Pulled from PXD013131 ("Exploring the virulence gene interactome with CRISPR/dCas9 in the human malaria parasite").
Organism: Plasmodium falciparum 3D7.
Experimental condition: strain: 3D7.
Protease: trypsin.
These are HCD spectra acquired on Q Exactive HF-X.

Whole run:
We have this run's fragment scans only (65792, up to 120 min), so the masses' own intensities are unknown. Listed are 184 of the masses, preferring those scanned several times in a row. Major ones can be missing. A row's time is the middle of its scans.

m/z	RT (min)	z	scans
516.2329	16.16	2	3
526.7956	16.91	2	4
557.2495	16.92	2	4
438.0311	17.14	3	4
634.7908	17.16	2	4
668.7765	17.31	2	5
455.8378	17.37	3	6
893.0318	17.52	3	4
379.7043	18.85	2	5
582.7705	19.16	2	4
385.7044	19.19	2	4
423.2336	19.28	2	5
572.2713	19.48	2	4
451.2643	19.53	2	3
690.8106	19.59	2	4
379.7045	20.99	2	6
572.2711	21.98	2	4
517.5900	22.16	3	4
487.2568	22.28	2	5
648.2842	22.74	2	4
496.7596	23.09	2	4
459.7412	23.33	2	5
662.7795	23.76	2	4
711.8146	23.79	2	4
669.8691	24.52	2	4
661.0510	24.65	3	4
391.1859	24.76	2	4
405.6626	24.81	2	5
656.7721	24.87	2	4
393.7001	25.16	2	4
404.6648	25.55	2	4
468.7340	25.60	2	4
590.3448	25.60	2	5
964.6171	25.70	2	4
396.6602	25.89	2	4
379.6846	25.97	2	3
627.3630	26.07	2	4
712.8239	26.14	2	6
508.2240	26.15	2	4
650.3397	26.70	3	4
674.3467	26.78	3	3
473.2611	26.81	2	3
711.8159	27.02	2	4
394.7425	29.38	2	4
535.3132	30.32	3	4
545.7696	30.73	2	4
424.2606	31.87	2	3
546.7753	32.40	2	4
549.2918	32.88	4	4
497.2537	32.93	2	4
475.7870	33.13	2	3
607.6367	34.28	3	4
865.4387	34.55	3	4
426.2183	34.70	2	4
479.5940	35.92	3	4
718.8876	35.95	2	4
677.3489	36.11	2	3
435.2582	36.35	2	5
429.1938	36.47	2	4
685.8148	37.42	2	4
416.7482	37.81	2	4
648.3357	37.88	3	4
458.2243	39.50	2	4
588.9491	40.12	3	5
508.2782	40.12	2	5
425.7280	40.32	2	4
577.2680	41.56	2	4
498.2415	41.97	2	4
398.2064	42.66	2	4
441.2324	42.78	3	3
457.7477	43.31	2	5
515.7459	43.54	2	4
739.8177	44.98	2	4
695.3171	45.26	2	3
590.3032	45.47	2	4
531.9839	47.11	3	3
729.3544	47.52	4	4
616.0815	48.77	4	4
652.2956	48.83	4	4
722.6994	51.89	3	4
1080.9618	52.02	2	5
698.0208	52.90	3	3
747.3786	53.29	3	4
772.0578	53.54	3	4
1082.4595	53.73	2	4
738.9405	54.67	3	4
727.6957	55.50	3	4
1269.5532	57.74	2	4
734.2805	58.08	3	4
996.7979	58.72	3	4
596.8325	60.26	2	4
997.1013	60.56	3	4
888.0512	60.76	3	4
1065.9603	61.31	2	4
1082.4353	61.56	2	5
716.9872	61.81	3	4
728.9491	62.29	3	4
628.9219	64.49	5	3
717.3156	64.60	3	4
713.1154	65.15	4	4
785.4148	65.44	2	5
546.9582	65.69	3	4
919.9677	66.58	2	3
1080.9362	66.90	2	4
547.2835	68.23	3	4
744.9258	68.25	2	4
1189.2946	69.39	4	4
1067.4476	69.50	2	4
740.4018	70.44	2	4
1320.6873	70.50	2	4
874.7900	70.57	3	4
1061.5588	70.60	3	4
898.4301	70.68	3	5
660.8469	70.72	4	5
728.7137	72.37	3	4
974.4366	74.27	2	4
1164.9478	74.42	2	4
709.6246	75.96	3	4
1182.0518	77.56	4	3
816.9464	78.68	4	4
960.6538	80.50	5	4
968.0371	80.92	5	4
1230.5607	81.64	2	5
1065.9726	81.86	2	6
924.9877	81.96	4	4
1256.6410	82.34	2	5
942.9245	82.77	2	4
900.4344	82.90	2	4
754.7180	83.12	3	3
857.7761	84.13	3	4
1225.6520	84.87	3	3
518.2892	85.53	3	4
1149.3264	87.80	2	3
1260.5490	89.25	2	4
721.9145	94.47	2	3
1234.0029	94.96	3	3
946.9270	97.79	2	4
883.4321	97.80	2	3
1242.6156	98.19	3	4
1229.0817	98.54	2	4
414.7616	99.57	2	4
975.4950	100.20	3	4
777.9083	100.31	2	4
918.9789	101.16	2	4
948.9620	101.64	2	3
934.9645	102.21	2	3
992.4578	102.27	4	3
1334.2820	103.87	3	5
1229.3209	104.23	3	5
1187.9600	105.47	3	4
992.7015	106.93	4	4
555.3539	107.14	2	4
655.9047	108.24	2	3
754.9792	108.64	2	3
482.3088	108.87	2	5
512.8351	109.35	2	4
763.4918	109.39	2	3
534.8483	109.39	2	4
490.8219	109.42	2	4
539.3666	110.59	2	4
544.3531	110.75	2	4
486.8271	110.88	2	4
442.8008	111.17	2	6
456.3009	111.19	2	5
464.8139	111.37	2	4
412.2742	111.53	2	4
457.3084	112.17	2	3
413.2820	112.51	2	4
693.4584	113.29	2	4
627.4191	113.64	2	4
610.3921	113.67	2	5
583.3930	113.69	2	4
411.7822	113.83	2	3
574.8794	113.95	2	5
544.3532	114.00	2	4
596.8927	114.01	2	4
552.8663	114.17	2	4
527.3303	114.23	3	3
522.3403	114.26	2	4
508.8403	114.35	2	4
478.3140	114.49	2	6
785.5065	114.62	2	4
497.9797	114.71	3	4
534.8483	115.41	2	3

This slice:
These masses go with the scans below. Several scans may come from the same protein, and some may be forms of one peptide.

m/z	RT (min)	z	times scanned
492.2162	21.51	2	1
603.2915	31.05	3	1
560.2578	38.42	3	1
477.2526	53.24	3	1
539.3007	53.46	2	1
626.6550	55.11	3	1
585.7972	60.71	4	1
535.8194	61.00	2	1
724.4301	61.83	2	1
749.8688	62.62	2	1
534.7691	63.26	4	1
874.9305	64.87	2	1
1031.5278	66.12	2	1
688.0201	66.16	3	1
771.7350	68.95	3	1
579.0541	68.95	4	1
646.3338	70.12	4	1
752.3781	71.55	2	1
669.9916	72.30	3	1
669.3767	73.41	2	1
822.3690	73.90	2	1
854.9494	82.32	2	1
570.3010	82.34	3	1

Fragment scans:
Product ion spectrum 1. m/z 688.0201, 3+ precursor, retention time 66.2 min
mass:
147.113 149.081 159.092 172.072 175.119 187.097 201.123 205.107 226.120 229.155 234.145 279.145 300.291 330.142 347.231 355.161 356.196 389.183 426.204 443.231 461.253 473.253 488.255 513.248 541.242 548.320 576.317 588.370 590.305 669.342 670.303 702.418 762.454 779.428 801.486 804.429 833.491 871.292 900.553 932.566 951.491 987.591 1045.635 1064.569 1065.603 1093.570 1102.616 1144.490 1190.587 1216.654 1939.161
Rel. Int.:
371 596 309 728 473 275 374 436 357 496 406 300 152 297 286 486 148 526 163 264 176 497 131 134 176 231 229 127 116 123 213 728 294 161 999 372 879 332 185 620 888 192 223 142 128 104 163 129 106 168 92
Top hit: GNVGSSSTGVNDSVVNQLLSK
Estimated confidence: 0.99
From: Vesicle-fusing ATPase (PF3D7_0303000, O77313)
Assigned peaks:
- y1+ +K, 147.113
- y2+ +S, 234.145
- y3+ +L, 347.231
- y5+ +QL, 588.370
- y6+ +N, 702.418
- y7+ +V, 801.486
- y8+ +V, 900.553
- y9+ +S, 987.591
- y10+ +D, 1102.616
- y11+ +N, 1216.654
- b2+ +GN, 172.072
- b13-H2O+, 1144.490
- int NQL, 356.196

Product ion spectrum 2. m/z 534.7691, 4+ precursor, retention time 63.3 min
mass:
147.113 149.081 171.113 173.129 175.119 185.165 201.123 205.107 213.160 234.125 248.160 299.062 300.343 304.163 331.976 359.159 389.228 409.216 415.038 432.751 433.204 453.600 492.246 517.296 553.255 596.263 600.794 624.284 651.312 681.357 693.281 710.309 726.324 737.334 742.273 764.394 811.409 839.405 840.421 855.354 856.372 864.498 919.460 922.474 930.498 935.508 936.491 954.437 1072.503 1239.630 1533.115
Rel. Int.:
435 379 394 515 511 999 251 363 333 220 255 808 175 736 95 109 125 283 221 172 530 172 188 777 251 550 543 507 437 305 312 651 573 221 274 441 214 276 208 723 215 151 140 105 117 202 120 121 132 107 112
Top hit: KFSEMNVVHQILNYEER
Estimated confidence: 0.99
From: Mature parasite-infected erythrocyte surface antigen (PF3D7_0500800, Q8I492)
Assigned peaks:
- y1+ +R, 175.119
- y2+ +E, 304.163
- y3+ +E, 433.204
- y4+ +Y, 596.263
- y5+ +N, 710.309
- y7+ +IL, 936.491
- b4+, 492.246
- b6+ +MN, 737.334
- b10++, 600.794
- y5-NH3+, 693.281
- y7-NH3+, 919.460

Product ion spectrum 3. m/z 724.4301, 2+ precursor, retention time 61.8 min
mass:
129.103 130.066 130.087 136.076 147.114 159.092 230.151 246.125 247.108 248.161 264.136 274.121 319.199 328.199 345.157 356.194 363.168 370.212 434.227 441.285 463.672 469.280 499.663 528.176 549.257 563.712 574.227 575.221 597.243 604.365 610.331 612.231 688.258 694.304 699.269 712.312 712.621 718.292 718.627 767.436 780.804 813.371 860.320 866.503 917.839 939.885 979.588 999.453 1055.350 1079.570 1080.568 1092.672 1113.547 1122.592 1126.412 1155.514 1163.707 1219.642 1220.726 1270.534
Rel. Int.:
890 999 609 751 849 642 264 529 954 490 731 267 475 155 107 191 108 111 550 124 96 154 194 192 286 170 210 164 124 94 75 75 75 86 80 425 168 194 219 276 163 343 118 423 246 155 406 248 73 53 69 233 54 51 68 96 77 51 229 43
Top hit: GAVGALLVYDITKK
Estimated confidence: 0.95
From: Ras-related protein Rab-11A (PF3D7_1320600, Q76NM4)
Assigned peaks:
- y1+ +K, 147.114
- y5+, 604.365
- y6+ +Y, 767.436
- y7+ +V, 866.503
- y8+ +L, 979.588
- y9+ +L, 1092.672
- y10+ +A, 1163.707
- y11+ +G, 1220.726
- b5+, 356.194
- b6+ +L, 469.280
- y1-H2O+, 129.103
- y1-NH3+, 130.087
- a5+, 328.199
- a6+, 441.285
- immonium Y, 136.076

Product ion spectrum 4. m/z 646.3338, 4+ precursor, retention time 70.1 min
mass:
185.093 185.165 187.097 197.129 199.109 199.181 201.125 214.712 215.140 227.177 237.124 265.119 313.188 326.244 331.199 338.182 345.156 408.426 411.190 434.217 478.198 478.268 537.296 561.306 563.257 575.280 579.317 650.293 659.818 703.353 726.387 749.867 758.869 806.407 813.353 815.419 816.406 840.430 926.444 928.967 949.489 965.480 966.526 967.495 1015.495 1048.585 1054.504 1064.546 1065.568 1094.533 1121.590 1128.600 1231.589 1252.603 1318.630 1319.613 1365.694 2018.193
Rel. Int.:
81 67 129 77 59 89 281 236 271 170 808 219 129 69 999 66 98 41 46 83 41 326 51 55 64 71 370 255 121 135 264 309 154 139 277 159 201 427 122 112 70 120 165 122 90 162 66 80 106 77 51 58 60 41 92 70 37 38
Top hit: TYSSGIKDLEHSPTLINFTFPSK
Estimated confidence: 0.99
From: Regulator of chromosome condensation, putative (PF3D7_0711500, C0H4M6)
Assigned peaks:
- y3+ +PSK, 331.199
- y4+ +F, 478.268
- y5+ +T, 579.317
- y6+ +F, 726.387
- y7+ +N, 840.430
- b2+ +TY, 265.119
- b9+, 965.480
- b10+ +E, 1094.533
- b11+ +H, 1231.589
- b12+ +S, 1318.630
- b12++, 659.818
- b14++ +PT, 758.869
- b15++ +L, 815.419
- b17++ +IN, 928.967
- y3-H2O+, 313.188
- y5-H2O+, 561.306
- y9-H2O+, 1048.585
- b5-H2O+, 478.198
- b14-H2O++, 749.867
- b15-H2O++, 806.407
- a2+, 237.124
- int SP, 185.093
- int TL-H2O, 197.129
- int PT, 199.109
- int LI-CO, 199.181
- int TL, 215.140
- int LI, 227.177

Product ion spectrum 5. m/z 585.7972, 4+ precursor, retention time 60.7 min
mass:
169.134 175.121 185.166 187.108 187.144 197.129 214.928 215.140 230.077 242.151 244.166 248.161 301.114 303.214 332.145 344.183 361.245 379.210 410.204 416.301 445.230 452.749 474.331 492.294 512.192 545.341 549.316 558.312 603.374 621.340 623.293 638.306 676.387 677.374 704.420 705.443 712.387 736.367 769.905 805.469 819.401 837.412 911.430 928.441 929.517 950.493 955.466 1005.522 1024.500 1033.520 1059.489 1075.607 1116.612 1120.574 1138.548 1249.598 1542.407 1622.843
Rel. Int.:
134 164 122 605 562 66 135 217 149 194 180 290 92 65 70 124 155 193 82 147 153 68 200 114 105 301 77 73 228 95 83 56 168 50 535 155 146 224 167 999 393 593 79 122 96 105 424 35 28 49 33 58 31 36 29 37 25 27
Top hit: EFHNILSIHEDTDLMELKR
Estimated confidence: 0.90
From: Mature parasite-infected erythrocyte surface antigen (PF3D7_0500800, Q8I492)
Assigned peaks:
- y1+ +R, 175.121
- y2+ +K, 303.214
- y3+ +L, 416.301
- y4+ +E, 545.341
- y5+ +M, 676.387
- y7++ +DL, 452.749
- y8+ +T, 1005.522
- y9+ +D, 1120.574
- y10+ +E, 1249.598
- b5-H2O+, 623.293
- b6-H2O+, 736.367

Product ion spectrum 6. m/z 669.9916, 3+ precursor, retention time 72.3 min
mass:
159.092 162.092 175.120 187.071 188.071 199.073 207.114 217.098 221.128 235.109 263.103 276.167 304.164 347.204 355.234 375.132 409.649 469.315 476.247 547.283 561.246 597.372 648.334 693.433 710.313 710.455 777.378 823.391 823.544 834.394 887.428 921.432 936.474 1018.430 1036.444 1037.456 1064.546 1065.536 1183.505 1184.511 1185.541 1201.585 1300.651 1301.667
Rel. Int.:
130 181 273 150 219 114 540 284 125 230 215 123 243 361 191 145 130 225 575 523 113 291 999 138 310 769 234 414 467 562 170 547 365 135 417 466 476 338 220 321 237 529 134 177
Relative to scan 2, the neutral mass is about 128.09 Da lighter. Recurring here: that scan's y1+, y2+, y5+ and y7+.
Top hit: FSEMNVVHQILNYEER
Estimated confidence: 0.99
From: Mature parasite-infected erythrocyte surface antigen (PF3D7_0500800, Q8I492)
Assigned peaks:
- y1+ +R, 175.120
- y2+ +E, 304.164
- y5+ +NYE, 710.313
- y6+ +L, 823.391
- y7+ +I, 936.474
- y8+ +Q, 1064.546
- y9+ +H, 1201.585
- y10+ +V, 1300.651
- y14++, 887.428
- b2+ +FS, 235.109
- b2-H2O+, 217.098
- a2+, 207.114
- int QIL, 355.234
- int EMN, 375.132

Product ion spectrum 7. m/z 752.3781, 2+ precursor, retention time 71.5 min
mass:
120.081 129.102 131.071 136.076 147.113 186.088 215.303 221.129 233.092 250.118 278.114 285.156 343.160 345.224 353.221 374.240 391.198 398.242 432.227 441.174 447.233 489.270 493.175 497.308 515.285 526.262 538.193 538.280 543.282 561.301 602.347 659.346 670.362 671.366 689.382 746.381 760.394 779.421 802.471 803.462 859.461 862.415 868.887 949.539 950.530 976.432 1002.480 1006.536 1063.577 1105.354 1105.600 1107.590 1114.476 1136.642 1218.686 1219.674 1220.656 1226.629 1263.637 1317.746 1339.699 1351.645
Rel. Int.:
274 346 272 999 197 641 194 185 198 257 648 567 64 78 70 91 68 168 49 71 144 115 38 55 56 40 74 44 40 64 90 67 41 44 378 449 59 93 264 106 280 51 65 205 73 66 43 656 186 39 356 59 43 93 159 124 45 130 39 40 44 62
Top hit: YNYNFISIDNIK
Estimated confidence: 0.99
From: Replication protein A1, large subunit (PF3D7_0409600, Q9U0J0)
Assigned peaks:
- y1+ +K, 147.113
- y3+ +NI, 374.240
- y4+ +D, 489.270
- y5+ +I, 602.347
- y6+ +S, 689.382
- y7+ +I, 802.471
- y8+ +F, 949.539
- y9+ +N, 1063.577
- y10+ +Y, 1226.629
- b2+ +YN, 278.114
- b3+ +Y, 441.174
- y1-H2O+, 129.102
- y6-H2O+, 671.366
- b4-NH3+, 538.193
- a2+, 250.118
- int IDN, 343.160
- immonium F, 120.081
- immonium Y, 136.076

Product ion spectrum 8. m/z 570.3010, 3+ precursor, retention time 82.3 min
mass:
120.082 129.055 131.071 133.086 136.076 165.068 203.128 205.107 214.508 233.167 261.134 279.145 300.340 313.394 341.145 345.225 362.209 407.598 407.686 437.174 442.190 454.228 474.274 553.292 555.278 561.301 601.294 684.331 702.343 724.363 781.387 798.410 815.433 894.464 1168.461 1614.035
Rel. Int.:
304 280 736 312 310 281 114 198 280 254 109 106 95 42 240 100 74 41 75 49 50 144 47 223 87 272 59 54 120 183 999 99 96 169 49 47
Top hit: FITPENLIGYSEIGR
Estimated confidence: 0.99
From: Vesicle-fusing ATPase (PF3D7_0303000, O77313)
Assigned peaks:
- y3+ +IGR, 345.225
- y4+ +E, 474.274
- y5+ +S, 561.301
- y6+ +Y, 724.363
- y7+ +G, 781.387
- y8+ +I, 894.464
- b3+ +FIT, 362.209
- b6+ +PEN, 702.343
- b7+ +L, 815.433
- b6-H2O+, 684.331
- b7-NH3+, 798.410
- a2+, 233.167
- int PEN, 341.145
- int PENL, 454.228
- immonium F, 120.082
- immonium Y, 136.076

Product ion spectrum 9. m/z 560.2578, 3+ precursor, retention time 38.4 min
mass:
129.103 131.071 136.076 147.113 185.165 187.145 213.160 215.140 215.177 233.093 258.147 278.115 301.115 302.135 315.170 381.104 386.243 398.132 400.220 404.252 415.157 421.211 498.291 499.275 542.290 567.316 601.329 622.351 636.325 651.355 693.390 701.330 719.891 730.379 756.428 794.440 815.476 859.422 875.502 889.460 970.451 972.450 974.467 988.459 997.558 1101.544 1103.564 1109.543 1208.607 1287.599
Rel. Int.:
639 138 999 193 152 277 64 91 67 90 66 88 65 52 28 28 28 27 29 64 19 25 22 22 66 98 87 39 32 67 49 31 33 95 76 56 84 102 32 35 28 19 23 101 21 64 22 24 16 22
Top hit: YNNGELEEYYKEK
Estimated confidence: 0.99
From: Mature parasite-infected erythrocyte surface antigen (PF3D7_0500800, Q8I492)
Assigned peaks:
- y1+ +K, 147.113
- y3+ +KE, 404.252
- y4+ +Y, 567.316
- y5+ +Y, 730.379
- y6+ +E, 859.422
- y7+ +E, 988.459
- y8+ +L, 1101.544
- y10+ +GE, 1287.599
- y11++ +N, 701.330
- b2+ +YN, 278.115
- y1-H2O+, 129.103
- y2-H2O+, 258.147
- y3-H2O+, 386.243
- y6-H2O++, 421.211
- y7-H2O+, 970.451
- int NGE, 301.115
- int NNGE, 415.157
- immonium Y, 136.076

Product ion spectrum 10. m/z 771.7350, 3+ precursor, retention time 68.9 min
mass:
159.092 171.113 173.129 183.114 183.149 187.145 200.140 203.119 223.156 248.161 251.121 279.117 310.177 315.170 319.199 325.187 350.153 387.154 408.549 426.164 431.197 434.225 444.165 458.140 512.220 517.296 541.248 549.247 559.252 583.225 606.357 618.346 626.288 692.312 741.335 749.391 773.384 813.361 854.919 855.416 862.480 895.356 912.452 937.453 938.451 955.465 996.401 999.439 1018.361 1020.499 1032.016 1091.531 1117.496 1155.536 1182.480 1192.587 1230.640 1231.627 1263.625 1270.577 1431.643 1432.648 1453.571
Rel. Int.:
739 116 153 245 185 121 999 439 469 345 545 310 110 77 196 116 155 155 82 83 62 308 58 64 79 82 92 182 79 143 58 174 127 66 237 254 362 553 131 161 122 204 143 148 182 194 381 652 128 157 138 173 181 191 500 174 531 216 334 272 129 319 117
Top hit: HINFNDLTKPINADDIMITK
Estimated confidence: 0.90
From: Vesicle-fusing ATPase (PF3D7_0303000, O77313)
Assigned peaks:
- y2+ +TK, 248.161
- y9+, 1020.499
- y11+ +PI, 1230.640
- b6+, 741.335
- b8+ +LT, 955.465
- b15++, 854.919
- b8-H2O+, 937.453
- a2+, 223.156
- b15++ isotope, 855.416

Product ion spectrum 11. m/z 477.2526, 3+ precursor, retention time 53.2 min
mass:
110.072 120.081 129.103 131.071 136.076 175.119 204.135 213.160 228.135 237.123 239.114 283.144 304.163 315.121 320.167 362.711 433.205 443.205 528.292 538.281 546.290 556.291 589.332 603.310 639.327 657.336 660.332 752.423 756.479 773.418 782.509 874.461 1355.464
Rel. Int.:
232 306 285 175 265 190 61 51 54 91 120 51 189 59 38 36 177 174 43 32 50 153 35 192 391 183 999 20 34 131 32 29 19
Top hit: HTGFLTIGGIEER
Estimated confidence: 0.99
From: Plasmepsin II (PMII, Q8I6V3)
Assigned peaks:
- y1+ +R, 175.119
- y2+ +E, 304.163
- y3+ +E, 433.205
- y4+ +I, 546.290
- y5+ +G, 603.310
- y6+ +G, 660.332
- y7+ +I, 773.418
- y8+ +T, 874.461
- b2+ +HT, 239.114
- b4+ +GF, 443.205
- b5+ +L, 556.291
- b6+ +T, 657.336
- b5-H2O+, 538.281
- b6-H2O+, 639.327
- b6-H2O++, 320.167
- a5+, 528.292
- int IGG, 228.135
- immonium H, 110.072
- immonium F, 120.081

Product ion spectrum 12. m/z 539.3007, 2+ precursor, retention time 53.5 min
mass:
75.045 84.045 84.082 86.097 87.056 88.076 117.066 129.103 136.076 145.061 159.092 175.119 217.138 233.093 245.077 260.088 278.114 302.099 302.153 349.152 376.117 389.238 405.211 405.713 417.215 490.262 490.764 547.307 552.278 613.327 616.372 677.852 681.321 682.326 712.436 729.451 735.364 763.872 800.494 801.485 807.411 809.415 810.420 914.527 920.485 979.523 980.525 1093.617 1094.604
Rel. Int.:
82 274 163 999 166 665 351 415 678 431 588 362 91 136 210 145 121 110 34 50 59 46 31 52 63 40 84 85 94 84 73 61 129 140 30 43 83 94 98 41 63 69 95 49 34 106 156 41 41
Top hit: YNAINILEK
Estimated confidence: 0.99
From: Uncharacterized protein (PF3D7_1004500, Q8IJZ2)
Assigned peaks:
- y3+ +LEK, 389.238
- y5+ +NI, 616.372
- y6+ +I, 729.451
- y7+ +A, 800.494
- y8+ +N, 914.527
- b2+ +YN, 278.114
- b3+ +A, 349.152
- y1-H2O+, 129.103
- y6-NH3+, 712.436
- immonium E-H2O, 84.045
- immonium K-NH3, 84.082
- immonium L/I, 86.097
- immonium N, 87.056
- immonium Y, 136.076

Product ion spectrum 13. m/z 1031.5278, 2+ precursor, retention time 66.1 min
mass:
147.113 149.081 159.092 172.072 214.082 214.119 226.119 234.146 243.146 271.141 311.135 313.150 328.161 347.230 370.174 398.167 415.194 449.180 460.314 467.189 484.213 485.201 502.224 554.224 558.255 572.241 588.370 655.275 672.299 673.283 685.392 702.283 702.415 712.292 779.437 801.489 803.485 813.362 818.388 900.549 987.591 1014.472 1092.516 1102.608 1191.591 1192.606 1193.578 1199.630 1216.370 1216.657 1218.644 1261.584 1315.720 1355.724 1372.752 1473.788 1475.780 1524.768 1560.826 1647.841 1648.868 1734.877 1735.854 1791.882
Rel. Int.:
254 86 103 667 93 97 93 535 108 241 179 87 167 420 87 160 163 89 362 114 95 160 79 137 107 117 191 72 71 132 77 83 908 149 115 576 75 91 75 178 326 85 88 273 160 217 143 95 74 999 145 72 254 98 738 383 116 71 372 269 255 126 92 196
Same neutral mass as scan 1, in a different charge state and at about the same time. Recurring here: scan 1's y3+, y5+, y6+, y7+, y8+, y9+, y10+ and y11+.
Top hit: GNVGSSSTGVNDSVVNQLLSK
Estimated confidence: 0.98
From: Vesicle-fusing ATPase (PF3D7_0303000, O77313)
Assigned peaks:
- y1+ +K, 147.113
- y2+ +S, 234.146
- y3+ +L, 347.230
- y4+ +L, 460.314
- y5+ +Q, 588.370
- y6+ +N, 702.415
- y7+ +V, 801.489
- y8+ +V, 900.549
- y9+ +S, 987.591
- y10+ +D, 1102.608
- y11+ +N, 1216.657
- y12+ +V, 1315.720
- y13+ +G, 1372.752
- y14+ +T, 1473.788
- y15+ +S, 1560.826
- y16+ +S, 1647.841
- y17+ +S, 1734.877
- y18+ +G, 1791.882
- b2+ +GN, 172.072
- b3+ +V, 271.141
- b4+ +G, 328.161
- b5+ +S, 415.194
- b6+ +S, 502.224
- b14+, 1261.584
- y6-NH3+, 685.392
- y11-NH3+, 1199.630
- y13-NH3+, 1355.724
- b4-NH3+, 311.135
- b5-NH3+, 398.167
- b6-H2O+, 484.213
- b6-NH3+, 485.201
- b7-NH3+, 572.241
- b8-H2O+, 672.299
- b8-NH3+, 673.283
- a3+, 243.146
- int NV, 214.119

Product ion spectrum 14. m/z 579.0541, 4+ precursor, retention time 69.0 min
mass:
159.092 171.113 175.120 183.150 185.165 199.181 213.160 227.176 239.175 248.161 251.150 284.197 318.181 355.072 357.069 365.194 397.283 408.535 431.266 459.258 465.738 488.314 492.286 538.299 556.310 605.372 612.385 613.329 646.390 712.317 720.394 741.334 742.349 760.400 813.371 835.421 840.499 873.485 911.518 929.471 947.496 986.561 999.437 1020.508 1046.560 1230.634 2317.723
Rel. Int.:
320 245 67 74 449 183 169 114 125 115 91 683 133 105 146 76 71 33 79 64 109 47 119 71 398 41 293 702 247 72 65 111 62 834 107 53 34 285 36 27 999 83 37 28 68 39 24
Same neutral mass as scan 10, at another charge and at about the same time. Recurring here: that scan's b6+, y2+, y9+ and y11+.
Top hit: HINFNDLTKPINADDIMITK
Estimated confidence: 0.90
From: Vesicle-fusing ATPase (PF3D7_0303000, O77313)
Assigned peaks:
- y2+ +TK, 248.161
- y4+ +MI, 492.286
- y5+ +I, 605.372
- y6+ +D, 720.394
- y7+ +D, 835.421
- y9+ +NA, 1020.508
- y11+ +PI, 1230.634
- b2+ +HI, 251.150
- b3+ +N, 365.194
- b6+ +FND, 741.334

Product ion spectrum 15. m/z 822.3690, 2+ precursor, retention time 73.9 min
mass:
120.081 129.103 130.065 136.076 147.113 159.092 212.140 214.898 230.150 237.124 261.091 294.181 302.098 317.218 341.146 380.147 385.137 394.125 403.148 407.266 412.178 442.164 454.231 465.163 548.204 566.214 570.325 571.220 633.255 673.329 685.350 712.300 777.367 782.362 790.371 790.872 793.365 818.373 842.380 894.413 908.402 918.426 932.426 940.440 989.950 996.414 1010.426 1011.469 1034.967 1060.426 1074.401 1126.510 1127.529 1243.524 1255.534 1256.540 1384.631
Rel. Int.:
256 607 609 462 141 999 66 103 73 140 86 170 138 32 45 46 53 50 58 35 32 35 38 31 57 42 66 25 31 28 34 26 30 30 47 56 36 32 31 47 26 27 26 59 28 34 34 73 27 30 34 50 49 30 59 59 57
Top hit: [Acetyl]-AM[Oxidation]KEDYYDYLFK
Estimated confidence: 0.99
From: Ras-related protein Rab-11A (PF3D7_1320600, Q76NM4)
Assigned peaks:
- y1+ +K, 147.113
- y2+ +F, 294.181
- y3+ +L, 407.266
- y4+ +Y, 570.325
- y5+ +D, 685.350
- y7+ +YY, 1011.469
- y8+ +D, 1126.510
- y9+ +E, 1255.534
- b2+ +[Acetyl]-AM[Oxidation], 261.091
- b5+ +KED, 633.255
- b8+ +YYD, 1074.401
- y1-H2O+, 129.103
- b4-CH4SO+, 454.231
- p-CH4SO++, 790.371
- int DYY, 442.164
- immonium F, 120.081
- immonium Y, 136.076
- p-CH4SO++ isotope, 790.872
- y9+ isotope, 1256.540

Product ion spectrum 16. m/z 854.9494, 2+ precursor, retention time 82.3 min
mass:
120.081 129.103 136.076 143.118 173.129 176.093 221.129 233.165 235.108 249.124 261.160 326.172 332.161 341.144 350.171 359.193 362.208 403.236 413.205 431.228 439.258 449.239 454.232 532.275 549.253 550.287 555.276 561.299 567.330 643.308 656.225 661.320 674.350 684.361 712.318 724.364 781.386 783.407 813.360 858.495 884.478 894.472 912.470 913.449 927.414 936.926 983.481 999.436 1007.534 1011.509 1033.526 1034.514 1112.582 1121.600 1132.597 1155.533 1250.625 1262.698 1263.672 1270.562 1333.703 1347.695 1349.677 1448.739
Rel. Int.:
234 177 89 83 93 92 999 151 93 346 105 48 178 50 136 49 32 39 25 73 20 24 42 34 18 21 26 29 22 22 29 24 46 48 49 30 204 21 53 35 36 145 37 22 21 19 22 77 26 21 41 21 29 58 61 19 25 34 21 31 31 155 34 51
The same neutral mass as scan 8, at another charge and at about the same time. The peaks in common include scan 8's b3+, y5+, y6+, y7+ and y8+.
Top hit: FITPENLIGYSEIGR
Estimated confidence: 0.99
From: Vesicle-fusing ATPase (PF3D7_0303000, O77313)
Assigned peaks:
- y5+, 561.299
- y6+ +Y, 724.364
- y7+ +G, 781.386
- y8+ +I, 894.472
- y10+ +NL, 1121.600
- y12+ +PE, 1347.695
- y12++, 674.350
- y13+ +T, 1448.739
- b2+ +FI, 261.160
- b3+ +T, 362.208
- a2+, 233.165
- int PEN, 341.144
- int PENL, 454.232
- immonium F, 120.081
- immonium Y, 136.076

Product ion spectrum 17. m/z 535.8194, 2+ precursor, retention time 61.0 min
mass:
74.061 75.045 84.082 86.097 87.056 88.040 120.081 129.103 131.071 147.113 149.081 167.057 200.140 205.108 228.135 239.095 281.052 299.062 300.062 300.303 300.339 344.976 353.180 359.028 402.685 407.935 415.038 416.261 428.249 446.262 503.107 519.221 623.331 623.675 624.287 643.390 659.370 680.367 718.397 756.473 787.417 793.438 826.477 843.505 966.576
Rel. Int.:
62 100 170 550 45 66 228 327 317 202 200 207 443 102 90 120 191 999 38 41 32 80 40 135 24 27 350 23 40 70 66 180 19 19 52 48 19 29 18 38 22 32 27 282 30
Top hit: NISLNILQR
Estimated confidence: 0.55
From: AP-3 complex subunit beta, putative (PF3D7_0613500, C6KSX7), if the peptide is right
Assigned peaks:
- y3+ +LQR, 416.261
- y5+ +NI, 643.390
- y6+ +L, 756.473
- y7+ +S, 843.505
- b2+ +NI, 228.135
- b4+ +SL, 428.249
- y7-NH3+, 826.477
- a1+, 87.056
- a2+, 200.140
- immonium L/I, 86.097

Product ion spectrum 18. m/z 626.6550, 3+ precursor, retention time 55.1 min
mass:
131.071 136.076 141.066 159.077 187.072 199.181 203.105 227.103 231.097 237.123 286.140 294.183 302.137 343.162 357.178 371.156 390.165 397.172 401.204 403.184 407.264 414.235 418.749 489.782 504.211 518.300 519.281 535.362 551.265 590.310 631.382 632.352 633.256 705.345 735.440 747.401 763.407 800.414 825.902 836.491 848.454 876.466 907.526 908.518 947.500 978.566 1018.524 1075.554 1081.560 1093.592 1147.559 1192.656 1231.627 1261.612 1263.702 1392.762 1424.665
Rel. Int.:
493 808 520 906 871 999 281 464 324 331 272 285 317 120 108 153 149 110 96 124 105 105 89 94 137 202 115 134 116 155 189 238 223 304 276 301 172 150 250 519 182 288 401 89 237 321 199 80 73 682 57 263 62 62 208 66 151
Top hit: LIPEYNEAANMLNEKK picked at isotope +1
Estimated confidence: 0.98
From: Protein disulfide-isomerase (PF3D7_0827900, C0H4Y6)
Assigned peaks:
- y4+, 518.300
- y5+ +L, 631.382
- y7+ +NM, 876.466
- y8+ +A, 947.500
- y9+ +A, 1018.524
- y10+ +E, 1147.559
- y11+ +N, 1261.612
- y12+ +Y, 1424.665
- y14++ +PE, 825.902
- a2+, 199.181
- int LNE, 357.178
- int PEY, 390.165
- int PEYN, 504.211
- int PEYNE, 633.256
- immonium Y, 136.076

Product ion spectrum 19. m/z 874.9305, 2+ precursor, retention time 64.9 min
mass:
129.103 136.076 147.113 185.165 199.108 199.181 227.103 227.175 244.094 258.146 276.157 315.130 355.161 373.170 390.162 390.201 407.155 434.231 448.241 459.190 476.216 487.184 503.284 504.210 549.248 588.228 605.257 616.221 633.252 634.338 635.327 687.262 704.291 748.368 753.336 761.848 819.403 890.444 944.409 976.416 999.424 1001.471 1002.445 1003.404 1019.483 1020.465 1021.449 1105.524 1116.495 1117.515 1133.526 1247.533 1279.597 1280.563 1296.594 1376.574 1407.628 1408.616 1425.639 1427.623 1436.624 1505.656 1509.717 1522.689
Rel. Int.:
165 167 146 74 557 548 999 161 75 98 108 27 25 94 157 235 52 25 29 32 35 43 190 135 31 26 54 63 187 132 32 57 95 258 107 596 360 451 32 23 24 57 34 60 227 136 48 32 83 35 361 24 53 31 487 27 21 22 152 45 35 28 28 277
Top hit: LIPEYNEAANMLNEK
Estimated confidence: 0.99
From: Protein disulfide-isomerase (PF3D7_0827900, C0H4Y6)
Assigned peaks:
- y1+ +K, 147.113
- y2+ +E, 276.157
- y3+ +N, 390.201
- y4+ +L, 503.284
- y6+ +NM, 748.368
- y7+ +A, 819.403
- y8+ +A, 890.444
- y9+ +E, 1019.483
- y10+ +N, 1133.526
- y11+ +Y, 1296.594
- y12+ +E, 1425.639
- y13+ +P, 1522.689
- y13++, 761.848
- b2+ +LI, 227.175
- y1-H2O+, 129.103
- y2-H2O+, 258.146
- y3-NH3+, 373.170
- y9-H2O+, 1001.471
- y10-NH3+, 1116.495
- y12-H2O+, 1407.628
- y12-NH3+, 1408.616
- y13-NH3+, 1505.656
- y13-NH3++, 753.336
- a2+, 199.181
- int PE-CO, 199.108
- int PE, 227.103
- int NE, 244.094
- int NEA, 315.130
- int EYN, 407.155
- int PEYN, 504.210
- int PEYNE, 633.252
- int PEYNEA, 704.291
- immonium Y, 136.076

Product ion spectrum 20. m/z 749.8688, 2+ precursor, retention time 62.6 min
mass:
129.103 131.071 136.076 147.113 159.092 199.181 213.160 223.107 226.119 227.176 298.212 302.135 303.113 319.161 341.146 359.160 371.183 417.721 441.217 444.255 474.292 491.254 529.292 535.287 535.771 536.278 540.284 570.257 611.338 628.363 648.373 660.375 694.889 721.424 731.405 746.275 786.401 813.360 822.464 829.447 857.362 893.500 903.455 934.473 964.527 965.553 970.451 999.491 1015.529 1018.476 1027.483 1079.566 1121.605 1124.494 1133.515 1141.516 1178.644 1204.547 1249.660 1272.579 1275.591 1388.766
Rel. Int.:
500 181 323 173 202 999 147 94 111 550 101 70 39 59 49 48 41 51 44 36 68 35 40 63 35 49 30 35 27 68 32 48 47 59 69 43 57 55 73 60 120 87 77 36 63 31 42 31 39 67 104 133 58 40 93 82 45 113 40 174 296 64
Top hit: IIMNGLSAEEYMK
Estimated confidence: 0.99
From: Replication protein A1, large subunit (PF3D7_0409600, Q9U0J0)
Assigned peaks:
- y1+ +K, 147.113
- y3+ +YM, 441.217
- y4+ +E, 570.257
- y7+ +SAE, 857.362
- y8+ +L, 970.451
- y9+ +G, 1027.483
- y10+ +N, 1141.516
- y11+ +M, 1272.579
- b2+ +II, 227.176
- y1-H2O+, 129.103
- y10-NH3+, 1124.494
- b11-NH3+, 1204.547
- a2+, 199.181
- int MNG, 303.113
- immonium Y, 136.076

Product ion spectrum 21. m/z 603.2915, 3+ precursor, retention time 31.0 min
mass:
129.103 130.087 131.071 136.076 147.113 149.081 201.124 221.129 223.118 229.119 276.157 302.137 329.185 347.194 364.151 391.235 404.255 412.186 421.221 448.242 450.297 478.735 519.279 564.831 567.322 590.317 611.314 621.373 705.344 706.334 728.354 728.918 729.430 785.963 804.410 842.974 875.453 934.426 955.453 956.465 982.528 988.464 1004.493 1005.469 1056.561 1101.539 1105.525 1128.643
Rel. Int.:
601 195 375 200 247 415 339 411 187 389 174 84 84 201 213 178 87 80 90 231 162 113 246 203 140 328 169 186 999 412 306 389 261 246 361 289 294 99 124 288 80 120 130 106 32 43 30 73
Top hit: KYNNGELEEYYKEK picked at isotope +1
Estimated confidence: 0.90
From: Mature parasite-infected erythrocyte surface antigen (PF3D7_0500800, Q8I492)
Assigned peaks:
- y1+ +K, 147.113
- y2+ +E, 276.157
- y3+ +K, 404.255
- y4+ +Y, 567.322
- y7+ +EEY, 988.464
- y8+ +L, 1101.539
- y1-H2O+, 129.103
- y1-NH3+, 130.087
- immonium Y, 136.076

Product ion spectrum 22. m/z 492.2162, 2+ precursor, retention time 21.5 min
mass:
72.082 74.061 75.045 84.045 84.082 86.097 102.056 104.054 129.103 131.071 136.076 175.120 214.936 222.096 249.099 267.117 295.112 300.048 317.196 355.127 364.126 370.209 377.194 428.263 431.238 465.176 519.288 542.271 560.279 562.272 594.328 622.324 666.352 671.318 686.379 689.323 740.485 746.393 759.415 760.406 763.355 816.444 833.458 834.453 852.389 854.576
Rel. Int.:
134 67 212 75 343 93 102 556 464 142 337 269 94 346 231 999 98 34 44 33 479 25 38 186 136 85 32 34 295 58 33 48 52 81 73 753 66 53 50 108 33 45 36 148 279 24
Top hit: MYEENAAR
Estimated confidence: 0.99
From: Mature parasite-infected erythrocyte surface antigen (PF3D7_0500800, Q8I492)
Assigned peaks:
- y1+ +R, 175.120
- y3+ +AA, 317.196
- y4+ +N, 431.238
- y5+ +E, 560.279
- y6+ +E, 689.323
- y7+ +Y, 852.389
- b2+ +MY, 295.112
- y5-H2O+, 542.271
- y6-H2O+, 671.318
- a2+, 267.117
- immonium E-H2O, 84.045
- immonium E, 102.056
- immonium M, 104.054
- immonium Y, 136.076

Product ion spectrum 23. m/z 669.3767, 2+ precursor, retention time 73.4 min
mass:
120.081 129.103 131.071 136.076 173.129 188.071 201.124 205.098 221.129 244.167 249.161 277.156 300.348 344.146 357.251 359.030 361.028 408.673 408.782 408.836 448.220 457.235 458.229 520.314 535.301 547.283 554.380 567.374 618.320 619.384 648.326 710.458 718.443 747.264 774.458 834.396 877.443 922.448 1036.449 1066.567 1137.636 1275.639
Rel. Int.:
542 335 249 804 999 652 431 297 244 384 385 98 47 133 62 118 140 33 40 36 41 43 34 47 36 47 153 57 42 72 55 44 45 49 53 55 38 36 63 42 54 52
Top hit: SIANSFVVYIPK
Estimated confidence: 0.99
From: RING-type E3 ubiquitin transferase (PF3D7_1233600, Q8I586)
Assigned peaks:
- y2+ +PK, 244.167
- y3+ +I, 357.251
- y4+ +Y, 520.314
- y5+ +V, 619.384
- y10+, 1137.636
- b2+ +SI, 201.124
- y1-H2O+, 129.103
- a2+, 173.129
- int YI-CO, 249.161
- int YI, 277.156
- int NSFV, 448.220
- immonium F, 120.081
- immonium Y, 136.076

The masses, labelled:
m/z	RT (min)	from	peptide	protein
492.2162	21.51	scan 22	MYEENAAR	Mature parasite-infected erythrocyte surface antigen (Q8I492)
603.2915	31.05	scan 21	KYNNGELEEYYKEK picked at isotope +1	Mature parasite-infected erythrocyte surface antigen (Q8I492)
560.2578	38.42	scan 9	YNNGELEEYYKEK	Mature parasite-infected erythrocyte surface antigen (Q8I492)
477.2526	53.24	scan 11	HTGFLTIGGIEER	PMII
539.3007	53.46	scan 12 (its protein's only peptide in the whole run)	YNAINILEK	Uncharacterized protein (Q8IJZ2) (rests on one peptide)
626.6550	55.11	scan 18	LIPEYNEAANMLNEKK picked at isotope +1	Protein disulfide-isomerase (C0H4Y6)
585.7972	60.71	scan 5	EFHNILSIHEDTDLMELKR	Mature parasite-infected erythrocyte surface antigen (Q8I492)
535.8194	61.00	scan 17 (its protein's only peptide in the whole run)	NISLNILQR (uncertain)	AP-3 complex subunit beta, putative (C6KSX7), if the peptide is right (rests on one peptide)
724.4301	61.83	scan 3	GAVGALLVYDITKK	Ras-related protein Rab-11A (Q76NM4)
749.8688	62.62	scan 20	IIMNGLSAEEYMK	Replication protein A1, large subunit (Q9U0J0)
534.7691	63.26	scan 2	KFSEMNVVHQILNYEER	Mature parasite-infected erythrocyte surface antigen (Q8I492)
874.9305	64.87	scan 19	LIPEYNEAANMLNEK	Protein disulfide-isomerase (C0H4Y6)
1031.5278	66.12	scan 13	GNVGSSSTGVNDSVVNQLLSK	Vesicle-fusing ATPase (O77313)
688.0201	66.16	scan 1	GNVGSSSTGVNDSVVNQLLSK	Vesicle-fusing ATPase (O77313)
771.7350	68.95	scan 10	HINFNDLTKPINADDIMITK	Vesicle-fusing ATPase (O77313)
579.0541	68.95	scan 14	HINFNDLTKPINADDIMITK	Vesicle-fusing ATPase (O77313)
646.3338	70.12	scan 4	TYSSGIKDLEHSPTLINFTFPSK	Regulator of chromosome condensation, putative (C0H4M6)
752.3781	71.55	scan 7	YNYNFISIDNIK	Replication protein A1, large subunit (Q9U0J0)
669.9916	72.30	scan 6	FSEMNVVHQILNYEER	Mature parasite-infected erythrocyte surface antigen (Q8I492)
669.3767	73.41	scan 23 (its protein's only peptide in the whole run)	SIANSFVVYIPK	RING-type E3 ubiquitin transferase (Q8I586) (rests on one peptide)
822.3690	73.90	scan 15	[Acetyl]-AM[Oxidation]KEDYYDYLFK	Ras-related protein Rab-11A (Q76NM4)
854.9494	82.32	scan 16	FITPENLIGYSEIGR	Vesicle-fusing ATPase (O77313)
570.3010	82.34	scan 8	FITPENLIGYSEIGR	Vesicle-fusing ATPase (O77313)

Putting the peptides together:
- Scans 1, 8, 10, 13, 14 and 16: 3 peptides of Vesicle-fusing ATPase (PF3D7_0303000, O77313). These scans cover residues 372-392, 491-510 and 599-613 of its 783 residues.
- Scans 2, 5, 6, 9, 21 and 22: 6 peptides of Mature parasite-infected erythrocyte surface antigen (PF3D7_0500800, Q8I492). These scans cover residues 1289-1302, 1337-1355, 1379-1395 and 1398-1405 of its 1434 residues.
- Scans 3 and 15: 2 peptides of Ras-related protein Rab-11A (PF3D7_1320600, Q76NM4). These scans cover residues 2-13 and 84-97 of its 216 residues.
- Scans 7 and 20: 2 peptides of Replication protein A1, large subunit (PF3D7_0409600, Q9U0J0). These scans cover residues 798-809 and 1053-1065 of its 1145 residues.
- Scans 18 and 19: 2 peptides of Protein disulfide-isomerase (PF3D7_0827900, C0H4Y6). These scans cover residues 66-81 of its 483 residues.